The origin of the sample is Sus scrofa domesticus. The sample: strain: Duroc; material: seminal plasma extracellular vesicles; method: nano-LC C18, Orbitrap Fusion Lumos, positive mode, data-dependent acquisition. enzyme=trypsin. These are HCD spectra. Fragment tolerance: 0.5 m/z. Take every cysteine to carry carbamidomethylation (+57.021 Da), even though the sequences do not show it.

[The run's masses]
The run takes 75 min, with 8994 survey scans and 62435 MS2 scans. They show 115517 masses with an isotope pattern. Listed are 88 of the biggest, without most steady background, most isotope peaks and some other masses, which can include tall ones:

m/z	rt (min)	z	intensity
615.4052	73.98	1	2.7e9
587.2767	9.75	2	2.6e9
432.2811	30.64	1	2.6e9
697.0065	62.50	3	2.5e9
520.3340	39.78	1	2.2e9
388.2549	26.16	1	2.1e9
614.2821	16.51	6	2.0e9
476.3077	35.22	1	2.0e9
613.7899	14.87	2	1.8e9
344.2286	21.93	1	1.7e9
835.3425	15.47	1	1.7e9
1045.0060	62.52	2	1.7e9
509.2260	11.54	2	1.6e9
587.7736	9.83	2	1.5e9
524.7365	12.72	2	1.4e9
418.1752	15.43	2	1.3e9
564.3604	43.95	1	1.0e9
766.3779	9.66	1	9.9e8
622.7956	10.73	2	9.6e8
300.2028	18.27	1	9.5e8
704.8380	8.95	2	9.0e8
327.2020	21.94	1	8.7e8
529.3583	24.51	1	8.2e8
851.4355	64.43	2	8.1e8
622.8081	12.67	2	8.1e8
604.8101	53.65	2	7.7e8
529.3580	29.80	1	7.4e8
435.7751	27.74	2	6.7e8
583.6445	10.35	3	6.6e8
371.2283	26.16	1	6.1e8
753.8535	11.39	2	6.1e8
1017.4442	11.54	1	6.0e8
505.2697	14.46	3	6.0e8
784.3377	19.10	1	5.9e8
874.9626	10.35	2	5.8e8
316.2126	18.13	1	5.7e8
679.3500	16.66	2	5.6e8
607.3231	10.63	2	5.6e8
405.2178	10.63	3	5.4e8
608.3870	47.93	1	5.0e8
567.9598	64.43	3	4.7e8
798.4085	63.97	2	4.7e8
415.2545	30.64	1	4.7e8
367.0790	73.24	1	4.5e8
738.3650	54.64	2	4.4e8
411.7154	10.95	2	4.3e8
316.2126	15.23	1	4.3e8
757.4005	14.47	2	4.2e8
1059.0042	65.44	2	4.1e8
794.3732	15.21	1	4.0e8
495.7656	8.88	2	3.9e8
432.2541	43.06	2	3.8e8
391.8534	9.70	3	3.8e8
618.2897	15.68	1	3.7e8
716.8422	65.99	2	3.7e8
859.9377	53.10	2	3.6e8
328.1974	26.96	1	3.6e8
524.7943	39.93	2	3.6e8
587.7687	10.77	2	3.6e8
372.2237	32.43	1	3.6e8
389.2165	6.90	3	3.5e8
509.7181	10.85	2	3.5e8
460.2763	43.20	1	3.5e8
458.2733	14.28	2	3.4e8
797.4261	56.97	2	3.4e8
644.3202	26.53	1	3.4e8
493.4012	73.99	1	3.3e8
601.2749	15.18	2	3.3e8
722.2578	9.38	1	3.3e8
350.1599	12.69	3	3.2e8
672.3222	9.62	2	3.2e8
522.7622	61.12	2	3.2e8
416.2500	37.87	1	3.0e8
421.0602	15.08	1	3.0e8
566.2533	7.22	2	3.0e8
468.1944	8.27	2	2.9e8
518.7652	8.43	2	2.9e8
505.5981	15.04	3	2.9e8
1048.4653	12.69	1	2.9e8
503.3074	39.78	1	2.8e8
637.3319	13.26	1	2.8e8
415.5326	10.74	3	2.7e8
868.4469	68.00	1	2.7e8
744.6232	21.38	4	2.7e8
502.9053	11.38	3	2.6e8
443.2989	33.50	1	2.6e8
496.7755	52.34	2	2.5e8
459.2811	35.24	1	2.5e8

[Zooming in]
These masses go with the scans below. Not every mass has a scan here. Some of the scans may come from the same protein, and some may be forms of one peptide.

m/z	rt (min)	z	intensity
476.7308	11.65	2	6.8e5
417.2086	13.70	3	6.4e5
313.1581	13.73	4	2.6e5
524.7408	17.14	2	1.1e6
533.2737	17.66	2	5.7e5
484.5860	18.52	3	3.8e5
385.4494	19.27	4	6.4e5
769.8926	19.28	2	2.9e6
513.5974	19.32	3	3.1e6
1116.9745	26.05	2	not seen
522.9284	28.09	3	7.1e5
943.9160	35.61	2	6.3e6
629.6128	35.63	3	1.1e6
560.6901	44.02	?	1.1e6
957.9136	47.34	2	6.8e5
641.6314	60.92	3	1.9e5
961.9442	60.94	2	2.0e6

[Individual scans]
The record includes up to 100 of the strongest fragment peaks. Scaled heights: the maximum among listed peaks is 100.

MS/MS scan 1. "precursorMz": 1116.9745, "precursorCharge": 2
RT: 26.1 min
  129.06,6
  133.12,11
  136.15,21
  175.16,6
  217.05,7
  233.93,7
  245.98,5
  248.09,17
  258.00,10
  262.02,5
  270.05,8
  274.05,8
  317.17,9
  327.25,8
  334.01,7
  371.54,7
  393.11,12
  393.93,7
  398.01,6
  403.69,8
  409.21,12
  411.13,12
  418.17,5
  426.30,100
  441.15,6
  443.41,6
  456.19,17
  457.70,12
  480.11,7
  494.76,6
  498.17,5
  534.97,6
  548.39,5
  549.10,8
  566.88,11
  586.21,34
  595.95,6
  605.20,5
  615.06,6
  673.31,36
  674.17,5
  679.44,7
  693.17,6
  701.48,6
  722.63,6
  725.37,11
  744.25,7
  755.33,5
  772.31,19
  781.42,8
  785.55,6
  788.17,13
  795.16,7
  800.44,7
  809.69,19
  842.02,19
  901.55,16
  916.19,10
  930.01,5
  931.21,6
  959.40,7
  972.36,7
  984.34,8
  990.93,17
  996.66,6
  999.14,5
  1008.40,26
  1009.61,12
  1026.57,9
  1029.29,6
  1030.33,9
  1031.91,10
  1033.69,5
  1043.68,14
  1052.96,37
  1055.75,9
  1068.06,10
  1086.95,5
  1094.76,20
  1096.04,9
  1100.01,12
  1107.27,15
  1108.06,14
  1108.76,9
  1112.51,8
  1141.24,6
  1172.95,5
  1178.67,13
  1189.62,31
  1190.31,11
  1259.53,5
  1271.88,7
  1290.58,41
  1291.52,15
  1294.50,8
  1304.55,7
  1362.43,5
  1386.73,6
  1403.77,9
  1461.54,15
Shortlist:
1. YSCSSSTGLTCQEVSCPPGR	99%
Protein: Fc gamma binding protein (FCGBP, A0A8D1ZJ65)
Annotated peaks: 175.16 y1; 426.30 y4; 586.21 y5; 673.31 y6; 772.31 y7; 901.55 y8; 1029.29 y9; 1189.62 y10; 1290.58 y11; 1403.77 y12; 781.42 y14(2+); 411.13 b3; 498.17 b4; 1461.54 b13; 409.21 y4-NH3; 1386.73 y12-NH3; 393.11 b3-H2O; 480.11 b4-H2O; 1304.55 a12; 1026.57 b10-H2O or y19-H2O(2+); 674.17 y6 M+1; 1291.52 y11 M+1

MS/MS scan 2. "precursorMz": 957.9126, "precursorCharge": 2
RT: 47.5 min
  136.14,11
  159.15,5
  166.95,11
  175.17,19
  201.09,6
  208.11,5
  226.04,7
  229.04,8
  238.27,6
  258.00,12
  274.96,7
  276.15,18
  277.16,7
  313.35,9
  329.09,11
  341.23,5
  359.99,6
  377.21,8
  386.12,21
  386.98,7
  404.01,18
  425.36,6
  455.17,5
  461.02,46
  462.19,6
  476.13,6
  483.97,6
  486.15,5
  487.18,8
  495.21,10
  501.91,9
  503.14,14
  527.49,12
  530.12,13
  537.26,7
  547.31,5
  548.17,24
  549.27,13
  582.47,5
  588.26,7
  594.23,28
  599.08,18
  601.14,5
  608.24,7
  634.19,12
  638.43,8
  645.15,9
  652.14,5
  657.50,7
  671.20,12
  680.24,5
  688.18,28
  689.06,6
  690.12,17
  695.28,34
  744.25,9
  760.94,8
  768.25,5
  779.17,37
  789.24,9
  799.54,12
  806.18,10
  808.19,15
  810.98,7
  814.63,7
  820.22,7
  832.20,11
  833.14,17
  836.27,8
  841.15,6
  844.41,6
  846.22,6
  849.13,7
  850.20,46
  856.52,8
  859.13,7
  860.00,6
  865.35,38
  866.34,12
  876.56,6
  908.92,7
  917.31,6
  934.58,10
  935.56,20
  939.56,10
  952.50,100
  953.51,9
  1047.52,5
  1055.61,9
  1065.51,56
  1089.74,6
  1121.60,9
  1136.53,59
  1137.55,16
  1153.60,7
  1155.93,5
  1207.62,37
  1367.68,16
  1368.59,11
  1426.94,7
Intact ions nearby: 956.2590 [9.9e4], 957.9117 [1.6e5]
Shortlist:
1. [Formyl]-SCQGSCAALSGLTGCTTR	75%
2. S[Formyl]CQGSCAALSGLTGCTTR	15%
The site of the modification is ambiguous.
Protein: Fc gamma binding protein (FCGBP, A0A8D1ZJ65)
Annotated peaks (top candidate): 175.17 y1; 276.15 y2; 377.21 y3; 537.26 y4; 594.23 y5; 695.28 y6; 865.35 y8; 952.50 y9; 1065.51 y10; 1136.53 y11; 1207.62 y12; 1367.68 y13; 404.01 b3; 461.02 b4; 548.17 b5; 779.17 b7; 850.20 b8; 1047.52 y10-H2O; 258.00 b2-H2O; 386.12 b3-H2O; 530.12 b5-H2O; 690.12 b6-H2O; 832.20 b8-H2O; 833.14 b8-NH3; 680.24 a6; 462.19 b4 M+1; 866.34 y8 M+1; 953.51 y9 M+1; 1137.55 y11 M+1; 1368.59 y13 M+1

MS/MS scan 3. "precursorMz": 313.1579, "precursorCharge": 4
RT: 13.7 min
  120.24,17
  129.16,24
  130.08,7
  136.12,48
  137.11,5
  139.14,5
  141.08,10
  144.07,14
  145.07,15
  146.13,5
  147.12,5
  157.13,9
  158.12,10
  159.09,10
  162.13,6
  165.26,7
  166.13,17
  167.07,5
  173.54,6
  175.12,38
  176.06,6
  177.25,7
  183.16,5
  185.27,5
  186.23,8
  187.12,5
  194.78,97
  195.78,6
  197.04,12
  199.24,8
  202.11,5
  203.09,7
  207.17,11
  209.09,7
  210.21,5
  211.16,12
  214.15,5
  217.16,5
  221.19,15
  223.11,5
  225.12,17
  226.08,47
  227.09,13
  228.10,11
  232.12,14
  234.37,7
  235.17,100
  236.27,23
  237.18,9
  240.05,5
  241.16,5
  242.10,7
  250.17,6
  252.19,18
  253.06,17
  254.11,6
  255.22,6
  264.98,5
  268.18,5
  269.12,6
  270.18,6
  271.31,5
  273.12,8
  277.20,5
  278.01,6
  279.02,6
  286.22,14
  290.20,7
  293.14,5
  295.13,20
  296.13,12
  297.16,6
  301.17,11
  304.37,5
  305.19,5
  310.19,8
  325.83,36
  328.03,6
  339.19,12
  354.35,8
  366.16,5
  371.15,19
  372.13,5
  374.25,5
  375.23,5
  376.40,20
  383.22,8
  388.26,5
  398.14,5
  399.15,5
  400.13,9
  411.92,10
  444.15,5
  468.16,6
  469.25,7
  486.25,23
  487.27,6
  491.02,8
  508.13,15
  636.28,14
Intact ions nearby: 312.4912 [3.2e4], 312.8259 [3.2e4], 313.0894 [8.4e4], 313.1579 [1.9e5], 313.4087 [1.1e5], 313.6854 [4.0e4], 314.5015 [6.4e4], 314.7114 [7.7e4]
Shortlist:
1. PHYTTFDGRR	99%
Protein: Fc gamma binding protein (FCGBP, A0A8D1ZJ65)
Annotated peaks: 175.12 y1; 388.26 y3; 194.78 y3(2+); 325.83 y5(2+); 376.40 y6(2+); 235.17 b2; 398.14 b3; 158.12 y1-NH3; 486.25 y4-NH3; 207.17 a2; 120.24 F immonium; 136.12 Y immonium; 487.27 y4-NH3 M+1

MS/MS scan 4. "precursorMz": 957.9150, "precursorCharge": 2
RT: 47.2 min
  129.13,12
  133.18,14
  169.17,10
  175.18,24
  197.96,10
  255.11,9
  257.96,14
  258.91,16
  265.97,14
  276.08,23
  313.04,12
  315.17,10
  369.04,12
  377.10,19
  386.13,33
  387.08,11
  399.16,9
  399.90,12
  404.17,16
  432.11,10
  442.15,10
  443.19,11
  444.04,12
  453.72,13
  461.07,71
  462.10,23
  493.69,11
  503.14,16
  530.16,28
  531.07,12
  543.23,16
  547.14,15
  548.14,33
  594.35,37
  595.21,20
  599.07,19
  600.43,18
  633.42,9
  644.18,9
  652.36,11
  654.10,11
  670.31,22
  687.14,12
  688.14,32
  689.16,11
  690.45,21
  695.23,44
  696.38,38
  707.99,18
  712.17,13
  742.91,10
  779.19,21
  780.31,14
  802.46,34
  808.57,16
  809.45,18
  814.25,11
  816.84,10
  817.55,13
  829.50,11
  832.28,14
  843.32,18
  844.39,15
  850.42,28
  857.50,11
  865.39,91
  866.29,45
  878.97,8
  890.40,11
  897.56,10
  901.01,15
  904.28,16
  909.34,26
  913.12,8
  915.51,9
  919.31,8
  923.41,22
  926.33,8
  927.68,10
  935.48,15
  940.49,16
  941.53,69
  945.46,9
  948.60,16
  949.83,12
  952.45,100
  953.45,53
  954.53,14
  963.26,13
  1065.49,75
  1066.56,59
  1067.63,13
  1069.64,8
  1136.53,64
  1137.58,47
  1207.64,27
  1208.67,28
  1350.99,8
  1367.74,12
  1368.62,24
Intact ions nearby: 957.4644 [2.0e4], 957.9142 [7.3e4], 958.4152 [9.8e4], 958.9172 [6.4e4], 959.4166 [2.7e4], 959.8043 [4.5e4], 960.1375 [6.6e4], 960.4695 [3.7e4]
Shortlist:
1. [Formyl]-SCQGSCAALSGLTGCTTR	45%
2. S[Formyl]CQGSCAALSGLTGCTTR	35%
3. something else	20%
The site of the modification is ambiguous.
Protein: Fc gamma binding protein (FCGBP, A0A8D1ZJ65), if the peptide is right
Annotated peaks (top candidate): 175.18 y1; 377.10 y3; 594.35 y5; 695.23 y6; 865.39 y8; 952.45 y9; 1065.49 y10; 1136.53 y11; 1207.64 y12; 1367.74 y13; 404.17 b3; 461.07 b4; 548.14 b5; 779.19 b7; 963.26 b9; 257.96 b2-H2O; 386.13 b3-H2O; 443.19 b4-H2O; 444.04 b4-NH3; 530.16 b5-H2O; 832.28 b8-H2O; 276.08 b2 or y2; 462.10 b4 M+1; 780.31 b7 M+1; 866.29 y8 M+1; 953.45 y9 M+1; 1066.56 y10 M+1; 1137.58 y11 M+1

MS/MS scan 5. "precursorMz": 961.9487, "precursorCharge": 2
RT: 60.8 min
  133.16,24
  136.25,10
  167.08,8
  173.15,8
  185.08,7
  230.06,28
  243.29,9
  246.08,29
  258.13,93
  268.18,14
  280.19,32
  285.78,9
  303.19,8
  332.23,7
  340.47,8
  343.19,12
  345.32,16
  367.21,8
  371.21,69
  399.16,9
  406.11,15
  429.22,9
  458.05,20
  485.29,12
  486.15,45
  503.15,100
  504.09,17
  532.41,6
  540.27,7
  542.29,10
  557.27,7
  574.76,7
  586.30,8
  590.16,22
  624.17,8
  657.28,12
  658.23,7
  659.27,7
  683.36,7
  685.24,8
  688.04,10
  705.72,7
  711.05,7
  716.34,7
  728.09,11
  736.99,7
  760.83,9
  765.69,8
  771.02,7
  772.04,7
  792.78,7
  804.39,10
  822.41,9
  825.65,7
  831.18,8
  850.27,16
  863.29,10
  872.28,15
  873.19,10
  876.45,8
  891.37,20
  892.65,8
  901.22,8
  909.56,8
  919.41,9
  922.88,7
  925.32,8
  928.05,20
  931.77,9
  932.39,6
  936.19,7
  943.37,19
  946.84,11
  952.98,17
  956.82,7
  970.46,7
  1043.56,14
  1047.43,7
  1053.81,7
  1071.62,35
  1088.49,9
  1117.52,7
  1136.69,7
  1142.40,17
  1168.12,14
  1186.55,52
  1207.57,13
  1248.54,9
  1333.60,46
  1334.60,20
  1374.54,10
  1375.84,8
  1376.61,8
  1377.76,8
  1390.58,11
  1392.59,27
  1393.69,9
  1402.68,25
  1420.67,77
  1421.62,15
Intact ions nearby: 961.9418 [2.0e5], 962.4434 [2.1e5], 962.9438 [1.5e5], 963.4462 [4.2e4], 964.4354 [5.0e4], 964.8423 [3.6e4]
Shortlist:
1. ATLEDWRAQDFSPCLN	90%
Protein: Fc gamma binding protein (FCGBP, A0A8D1ZJ65)
Annotated peaks: 133.16 y1; 246.08 y2; 406.11 y3; 503.15 y4; 590.16 y5; 1207.57 y10; 173.15 b2; 716.34 b6; 872.28 b7; 943.37 b8; 1071.62 b9; 1186.55 b10; 1333.60 b11; 1420.67 b12; 485.29 y4-H2O; 486.15 y4-NH3; 268.18 b3-H2O; 925.32 b8-H2O; 1402.68 b12-H2O; 258.13 a3; 952.98 p-H2O(2+); 504.09 y4 M+1; 873.19 b7 M+1; 1334.60 b11 M+1; 1421.62 b12 M+1

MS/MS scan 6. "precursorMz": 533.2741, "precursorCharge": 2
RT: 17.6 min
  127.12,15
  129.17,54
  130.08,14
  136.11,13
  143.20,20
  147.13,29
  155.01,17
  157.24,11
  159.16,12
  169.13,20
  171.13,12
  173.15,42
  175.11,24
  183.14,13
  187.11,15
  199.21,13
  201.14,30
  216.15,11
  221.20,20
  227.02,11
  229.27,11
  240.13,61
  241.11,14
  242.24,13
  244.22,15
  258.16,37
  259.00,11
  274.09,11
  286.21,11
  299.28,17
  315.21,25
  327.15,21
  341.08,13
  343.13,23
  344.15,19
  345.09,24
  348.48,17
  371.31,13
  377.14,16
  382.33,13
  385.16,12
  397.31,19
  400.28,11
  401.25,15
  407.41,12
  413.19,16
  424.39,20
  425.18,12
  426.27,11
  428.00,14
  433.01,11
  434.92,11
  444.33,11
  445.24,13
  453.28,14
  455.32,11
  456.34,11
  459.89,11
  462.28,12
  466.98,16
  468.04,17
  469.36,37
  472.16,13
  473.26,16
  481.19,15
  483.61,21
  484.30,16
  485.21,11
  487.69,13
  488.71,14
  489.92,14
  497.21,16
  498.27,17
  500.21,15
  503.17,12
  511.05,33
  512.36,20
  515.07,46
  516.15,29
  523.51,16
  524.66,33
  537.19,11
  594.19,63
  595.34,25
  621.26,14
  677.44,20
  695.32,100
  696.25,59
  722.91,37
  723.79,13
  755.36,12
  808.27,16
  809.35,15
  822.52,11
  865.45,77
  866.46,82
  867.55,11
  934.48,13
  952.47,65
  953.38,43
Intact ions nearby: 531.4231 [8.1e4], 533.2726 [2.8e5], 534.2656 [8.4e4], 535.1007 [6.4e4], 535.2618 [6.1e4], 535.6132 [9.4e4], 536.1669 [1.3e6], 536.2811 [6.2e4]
Shortlist:
1. LSGLTGCTTR	99%
Protein: Fc gamma binding protein (FCGBP, A0A8D1ZJ65)
Annotated peaks: 175.11 y1; 377.14 y3; 537.19 y4; 594.19 y5; 695.32 y6; 865.45 y8; 952.47 y9; 201.14 b2; 258.16 b3; 371.31 b4; 934.48 y9-H2O; 183.14 b2-H2O; 240.13 b3-H2O; 173.15 a2; 524.66 p-H2O(2+); 595.34 y5 M+1; 696.25 y6 M+1; 953.38 y9 M+1

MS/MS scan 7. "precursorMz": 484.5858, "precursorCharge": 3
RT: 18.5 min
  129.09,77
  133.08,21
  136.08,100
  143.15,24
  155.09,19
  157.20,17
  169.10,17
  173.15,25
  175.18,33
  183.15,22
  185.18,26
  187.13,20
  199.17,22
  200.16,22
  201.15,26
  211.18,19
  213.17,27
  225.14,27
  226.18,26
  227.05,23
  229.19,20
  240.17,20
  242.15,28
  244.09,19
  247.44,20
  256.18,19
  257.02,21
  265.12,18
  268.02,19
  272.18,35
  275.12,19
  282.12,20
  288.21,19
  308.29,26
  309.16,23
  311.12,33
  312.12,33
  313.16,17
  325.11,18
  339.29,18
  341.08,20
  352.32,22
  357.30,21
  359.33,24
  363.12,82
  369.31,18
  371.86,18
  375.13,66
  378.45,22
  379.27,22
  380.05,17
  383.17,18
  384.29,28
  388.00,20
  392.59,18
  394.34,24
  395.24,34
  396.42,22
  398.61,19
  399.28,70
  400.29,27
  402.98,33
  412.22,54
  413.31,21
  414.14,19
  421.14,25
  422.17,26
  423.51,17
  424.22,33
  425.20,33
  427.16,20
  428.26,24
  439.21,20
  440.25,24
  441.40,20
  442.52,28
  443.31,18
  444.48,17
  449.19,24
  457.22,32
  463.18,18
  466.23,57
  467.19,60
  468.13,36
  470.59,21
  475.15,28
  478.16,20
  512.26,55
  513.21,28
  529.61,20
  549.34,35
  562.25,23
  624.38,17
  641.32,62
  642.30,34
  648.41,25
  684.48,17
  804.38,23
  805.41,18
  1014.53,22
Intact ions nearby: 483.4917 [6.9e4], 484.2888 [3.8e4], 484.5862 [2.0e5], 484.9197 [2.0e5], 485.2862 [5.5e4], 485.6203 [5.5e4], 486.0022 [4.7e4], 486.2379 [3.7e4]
Shortlist:
1. AVHSPGVYELSHR	99%
Protein: Fc gamma binding protein (FCGBP, A0A8D1ZJ65)
Annotated peaks: 175.18 y1; 312.12 y2; 399.28 y3; 512.26 y4; 641.32 y5; 804.38 y6; 402.98 y6(2+); 308.29 b3; 395.24 b4; 549.34 b6; 275.12 b6(2+); 648.41 b7; 624.38 y5-NH3; 143.15 a2; 136.08 Y immonium; 642.30 y5 M+1

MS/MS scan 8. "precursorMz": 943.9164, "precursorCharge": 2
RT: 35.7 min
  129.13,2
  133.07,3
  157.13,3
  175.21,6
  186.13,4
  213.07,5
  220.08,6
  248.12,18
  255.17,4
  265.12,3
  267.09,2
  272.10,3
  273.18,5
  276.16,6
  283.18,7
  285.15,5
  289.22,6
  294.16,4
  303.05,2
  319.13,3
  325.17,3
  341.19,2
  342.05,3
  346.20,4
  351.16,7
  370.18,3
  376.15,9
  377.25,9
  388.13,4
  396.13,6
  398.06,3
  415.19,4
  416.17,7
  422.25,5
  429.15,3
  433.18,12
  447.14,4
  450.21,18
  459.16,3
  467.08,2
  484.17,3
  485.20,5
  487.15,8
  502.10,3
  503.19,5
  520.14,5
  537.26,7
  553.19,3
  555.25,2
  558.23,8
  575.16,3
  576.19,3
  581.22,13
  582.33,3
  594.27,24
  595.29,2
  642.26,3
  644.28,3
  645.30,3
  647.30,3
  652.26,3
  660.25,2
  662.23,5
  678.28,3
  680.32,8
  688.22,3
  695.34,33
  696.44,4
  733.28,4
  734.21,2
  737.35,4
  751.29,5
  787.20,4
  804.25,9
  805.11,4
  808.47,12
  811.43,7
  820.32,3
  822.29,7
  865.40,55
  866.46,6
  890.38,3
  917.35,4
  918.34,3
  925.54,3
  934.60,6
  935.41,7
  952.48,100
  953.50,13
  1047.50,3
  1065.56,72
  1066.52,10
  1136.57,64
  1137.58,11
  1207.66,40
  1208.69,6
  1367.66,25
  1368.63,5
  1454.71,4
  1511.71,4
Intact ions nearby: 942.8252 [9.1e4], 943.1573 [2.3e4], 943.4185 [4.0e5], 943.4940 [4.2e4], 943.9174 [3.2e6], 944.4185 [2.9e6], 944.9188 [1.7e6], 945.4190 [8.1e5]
Compared with scan 6, the neutral mass is about 821.28 Da heavier. Shared peaks include that scan's y1, y3, y4, y5, y6, y8 and y9.
Shortlist:
1. SCQGSCAALSGLTGCTTR	99%
Protein: Fc gamma binding protein (FCGBP, A0A8D1ZJ65)
Annotated peaks: 175.21 y1; 276.16 y2; 377.25 y3; 537.26 y4; 594.27 y5; 695.34 y6; 808.47 y7; 865.40 y8; 952.48 y9; 1065.56 y10; 1136.57 y11; 1207.66 y12; 1367.66 y13; 1454.71 y14; 1511.71 y15; 248.12 b2; 376.15 b3; 433.18 b4; 680.32 b6; 751.29 b7; 822.29 b8; 157.13 y1-H2O; 678.28 y6-NH3; 1047.50 y10-H2O; 415.19 b4-H2O; 416.17 b4-NH3; 502.10 b5-H2O; 503.19 b5-NH3; 662.23 b6-H2O; 733.28 b7-H2O; 804.25 b8-H2O; 917.35 b9-H2O; 220.08 a2; 652.26 a6; 595.29 y5 M+1; 696.44 y6 M+1; 805.11 b8-H2O M+1; 866.46 y8 M+1; 953.50 y9 M+1; 1066.52 y10 M+1; 1137.58 y11 M+1; 1208.69 y12 M+1; 1368.63 y13 M+1

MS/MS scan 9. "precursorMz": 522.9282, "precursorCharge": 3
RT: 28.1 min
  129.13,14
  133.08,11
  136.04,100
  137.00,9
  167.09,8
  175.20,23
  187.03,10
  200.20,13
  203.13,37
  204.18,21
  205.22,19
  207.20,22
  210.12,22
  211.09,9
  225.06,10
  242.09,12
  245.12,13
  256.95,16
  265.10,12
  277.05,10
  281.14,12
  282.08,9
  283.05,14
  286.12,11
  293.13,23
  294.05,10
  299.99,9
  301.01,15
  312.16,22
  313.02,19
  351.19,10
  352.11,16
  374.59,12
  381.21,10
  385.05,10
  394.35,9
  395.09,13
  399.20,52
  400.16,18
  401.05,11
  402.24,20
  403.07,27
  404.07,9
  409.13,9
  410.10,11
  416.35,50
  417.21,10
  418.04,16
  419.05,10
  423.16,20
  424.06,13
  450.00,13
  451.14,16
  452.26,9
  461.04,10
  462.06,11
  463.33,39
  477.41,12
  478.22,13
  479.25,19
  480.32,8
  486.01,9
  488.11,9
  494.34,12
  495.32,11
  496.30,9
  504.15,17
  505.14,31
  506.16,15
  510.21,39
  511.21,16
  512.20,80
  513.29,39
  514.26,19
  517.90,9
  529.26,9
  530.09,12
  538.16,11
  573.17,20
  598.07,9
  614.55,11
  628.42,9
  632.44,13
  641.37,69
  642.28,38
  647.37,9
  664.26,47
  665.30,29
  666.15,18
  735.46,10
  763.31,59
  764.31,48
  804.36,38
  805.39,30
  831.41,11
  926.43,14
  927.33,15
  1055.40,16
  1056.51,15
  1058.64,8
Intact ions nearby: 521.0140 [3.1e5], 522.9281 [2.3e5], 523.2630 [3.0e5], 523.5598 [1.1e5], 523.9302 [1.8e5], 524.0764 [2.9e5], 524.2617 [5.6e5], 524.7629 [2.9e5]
Compared with scan 7, this peptide measures about 115.03 Da heavier. Shared peaks include scan 7's y1, y2, y3, y4 and y6. Moved by the same mass: scan 7's b3 to 423.16 (b4 here), b4 to 510.21 (b5 here), b6 to 664.26 (b7 here), b7 to 763.31 (b8 here).
Shortlist:
1. [Formyl]-SAVHSPGVYELSHR	55%
2. S[Formyl]AVHSPGVYELSHR	25%
3. something else	20%
The site of the modification is ambiguous.
Protein: Fc gamma binding protein (FCGBP, A0A8D1ZJ65), if the peptide is right
Annotated peaks (top candidate): 175.20 y1; 312.16 y2; 399.20 y3; 512.20 y4; 804.36 y6; 529.26 y9(2+); 187.03 b2; 286.12 b3; 423.16 b4; 510.21 b5; 664.26 b7; 763.31 b8; 926.43 b9; 1055.40 b10; 628.42 b12(2+); 381.21 y3-H2O; 641.37 y5 or y11(2+); 136.04 Y immonium; 400.16 y3 M+1; 511.21 b5 M+1

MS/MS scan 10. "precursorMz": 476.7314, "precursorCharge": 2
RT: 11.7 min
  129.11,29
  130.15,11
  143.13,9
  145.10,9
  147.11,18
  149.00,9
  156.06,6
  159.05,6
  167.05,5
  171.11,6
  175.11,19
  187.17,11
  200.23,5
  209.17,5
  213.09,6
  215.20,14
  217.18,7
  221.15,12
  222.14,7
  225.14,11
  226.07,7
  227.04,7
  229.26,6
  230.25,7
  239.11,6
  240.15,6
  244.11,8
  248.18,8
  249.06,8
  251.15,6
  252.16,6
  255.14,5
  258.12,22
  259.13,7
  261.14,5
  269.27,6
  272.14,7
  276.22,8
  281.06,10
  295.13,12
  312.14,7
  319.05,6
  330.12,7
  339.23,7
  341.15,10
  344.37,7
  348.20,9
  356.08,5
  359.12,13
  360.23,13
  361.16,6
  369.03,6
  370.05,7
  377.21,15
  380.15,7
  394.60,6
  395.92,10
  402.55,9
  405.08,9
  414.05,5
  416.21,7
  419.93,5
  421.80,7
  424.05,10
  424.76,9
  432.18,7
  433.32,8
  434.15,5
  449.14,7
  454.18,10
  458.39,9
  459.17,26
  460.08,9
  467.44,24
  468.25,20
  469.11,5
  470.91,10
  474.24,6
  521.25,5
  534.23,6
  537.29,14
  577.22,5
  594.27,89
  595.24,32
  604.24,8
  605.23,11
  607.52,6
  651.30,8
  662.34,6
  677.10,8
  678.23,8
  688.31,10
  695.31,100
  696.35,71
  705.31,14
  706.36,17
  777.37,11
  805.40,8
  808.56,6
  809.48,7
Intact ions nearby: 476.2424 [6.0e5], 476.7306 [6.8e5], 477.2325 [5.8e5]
Compared with scan 6, the neutral mass is about 113.09 Da lighter. Shared peaks include scan 6's y1, y3, y4, y5 and y6. Shifted by that mass: that scan's b3 to 145.10 (b2 here), b4 to 258.12 (b3 here).
Shortlist:
1. SGLTGCTTR	99%
Protein: Fc gamma binding protein (FCGBP, A0A8D1ZJ65)
Annotated peaks: 175.11 y1; 276.22 y2; 377.21 y3; 537.29 y4; 594.27 y5; 695.31 y6; 348.20 y6(2+); 433.32 y8(2+); 145.10 b2; 258.12 b3; 359.12 b4; 416.21 b5; 577.22 y5-NH3; 341.15 b4-H2O; 595.24 y5 M+1

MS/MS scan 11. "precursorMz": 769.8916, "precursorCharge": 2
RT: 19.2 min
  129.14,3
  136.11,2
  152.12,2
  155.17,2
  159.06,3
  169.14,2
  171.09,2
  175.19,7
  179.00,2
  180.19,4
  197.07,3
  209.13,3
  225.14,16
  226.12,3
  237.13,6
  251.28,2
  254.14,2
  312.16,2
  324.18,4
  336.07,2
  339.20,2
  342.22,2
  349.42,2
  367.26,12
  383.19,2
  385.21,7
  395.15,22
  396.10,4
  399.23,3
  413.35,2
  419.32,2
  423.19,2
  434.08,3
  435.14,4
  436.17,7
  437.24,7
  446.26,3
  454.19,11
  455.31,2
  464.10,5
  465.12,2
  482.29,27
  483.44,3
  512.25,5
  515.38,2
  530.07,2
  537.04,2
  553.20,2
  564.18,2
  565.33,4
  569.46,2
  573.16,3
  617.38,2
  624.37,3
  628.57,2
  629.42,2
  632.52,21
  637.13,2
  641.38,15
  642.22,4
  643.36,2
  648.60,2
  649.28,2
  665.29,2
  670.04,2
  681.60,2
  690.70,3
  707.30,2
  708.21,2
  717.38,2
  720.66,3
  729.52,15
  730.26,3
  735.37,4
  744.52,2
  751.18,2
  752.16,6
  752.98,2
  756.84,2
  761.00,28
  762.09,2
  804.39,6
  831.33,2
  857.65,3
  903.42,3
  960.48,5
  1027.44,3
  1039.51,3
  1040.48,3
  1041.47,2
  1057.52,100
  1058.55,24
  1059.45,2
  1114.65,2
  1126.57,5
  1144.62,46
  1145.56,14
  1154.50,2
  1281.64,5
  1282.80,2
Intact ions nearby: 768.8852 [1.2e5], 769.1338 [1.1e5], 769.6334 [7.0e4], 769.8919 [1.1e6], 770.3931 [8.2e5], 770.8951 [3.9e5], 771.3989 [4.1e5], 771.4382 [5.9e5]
Against scan 7, this peptide measures about 87.03 Da heavier. Shared peaks include that scan's y1, y2, y3, y4, y5 and y6. Shifted by that mass: that scan's b3 to 395.15 (b4 here), b4 to 482.29 (b5 here), b7 to 735.37 (b8 here).
Shortlist:
1. SAVHSPGVYELSHR	99%
Protein: Fc gamma binding protein (FCGBP, A0A8D1ZJ65)
Annotated peaks: 175.19 y1; 312.16 y2; 399.23 y3; 512.25 y4; 641.38 y5; 804.39 y6; 903.42 y7; 960.48 y8; 1057.52 y9; 1144.62 y10; 1281.64 y11; 159.06 b2; 395.15 b4; 482.29 b5; 735.37 b8; 1027.44 b10; 624.37 y5-NH3; 1039.51 y9-H2O; 1126.57 y10-H2O; 632.52 y11-H2O(2+); 717.38 b8-H2O; 367.26 a4; 454.19 a5; 761.00 p-H2O(2+); 136.11 Y immonium; 396.10 b4 M+1; 483.44 b5 M+1; 642.22 y5 M+1; 1058.55 y9 M+1; 1145.56 y10 M+1; 1282.80 y11 M+1

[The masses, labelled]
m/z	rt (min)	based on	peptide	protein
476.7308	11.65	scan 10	SGLTGCTTR	FCGBP
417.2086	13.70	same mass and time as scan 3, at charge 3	PHYTTFDGRR	FCGBP
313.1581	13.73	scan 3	PHYTTFDGRR	FCGBP
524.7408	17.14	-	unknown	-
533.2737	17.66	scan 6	LSGLTGCTTR	FCGBP
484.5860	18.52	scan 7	AVHSPGVYELSHR	FCGBP
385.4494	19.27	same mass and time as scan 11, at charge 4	SAVHSPGVYELSHR	FCGBP
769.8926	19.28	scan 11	SAVHSPGVYELSHR	FCGBP
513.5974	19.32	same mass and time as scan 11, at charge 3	SAVHSPGVYELSHR	FCGBP
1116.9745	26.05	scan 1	YSCSSSTGLTCQEVSCPPGR	FCGBP
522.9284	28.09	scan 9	[Formyl]-SAVHSPGVYELSHR (uncertain)	FCGBP, if the peptide is right
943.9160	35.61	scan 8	SCQGSCAALSGLTGCTTR	FCGBP
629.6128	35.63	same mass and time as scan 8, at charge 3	SCQGSCAALSGLTGCTTR	FCGBP
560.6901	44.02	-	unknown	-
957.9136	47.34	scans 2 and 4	[Formyl]-SCQGSCAALSGLTGCTTR (site uncertain)	FCGBP
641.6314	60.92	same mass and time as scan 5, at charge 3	ATLEDWRAQDFSPCLN	FCGBP
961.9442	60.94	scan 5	ATLEDWRAQDFSPCLN	FCGBP

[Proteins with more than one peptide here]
- Scans 1, 2, 3, 5, 6, 7, 8, 10 and 11: 8 peptides of Fc gamma binding protein (FCGBP, A0A8D1ZJ65). These scans cover residues 35-44, 2287-2304, 2352-2371, 2405-2418 and 2544-2559 of its 2559 residues. Scans 4 and 9 may belong here too.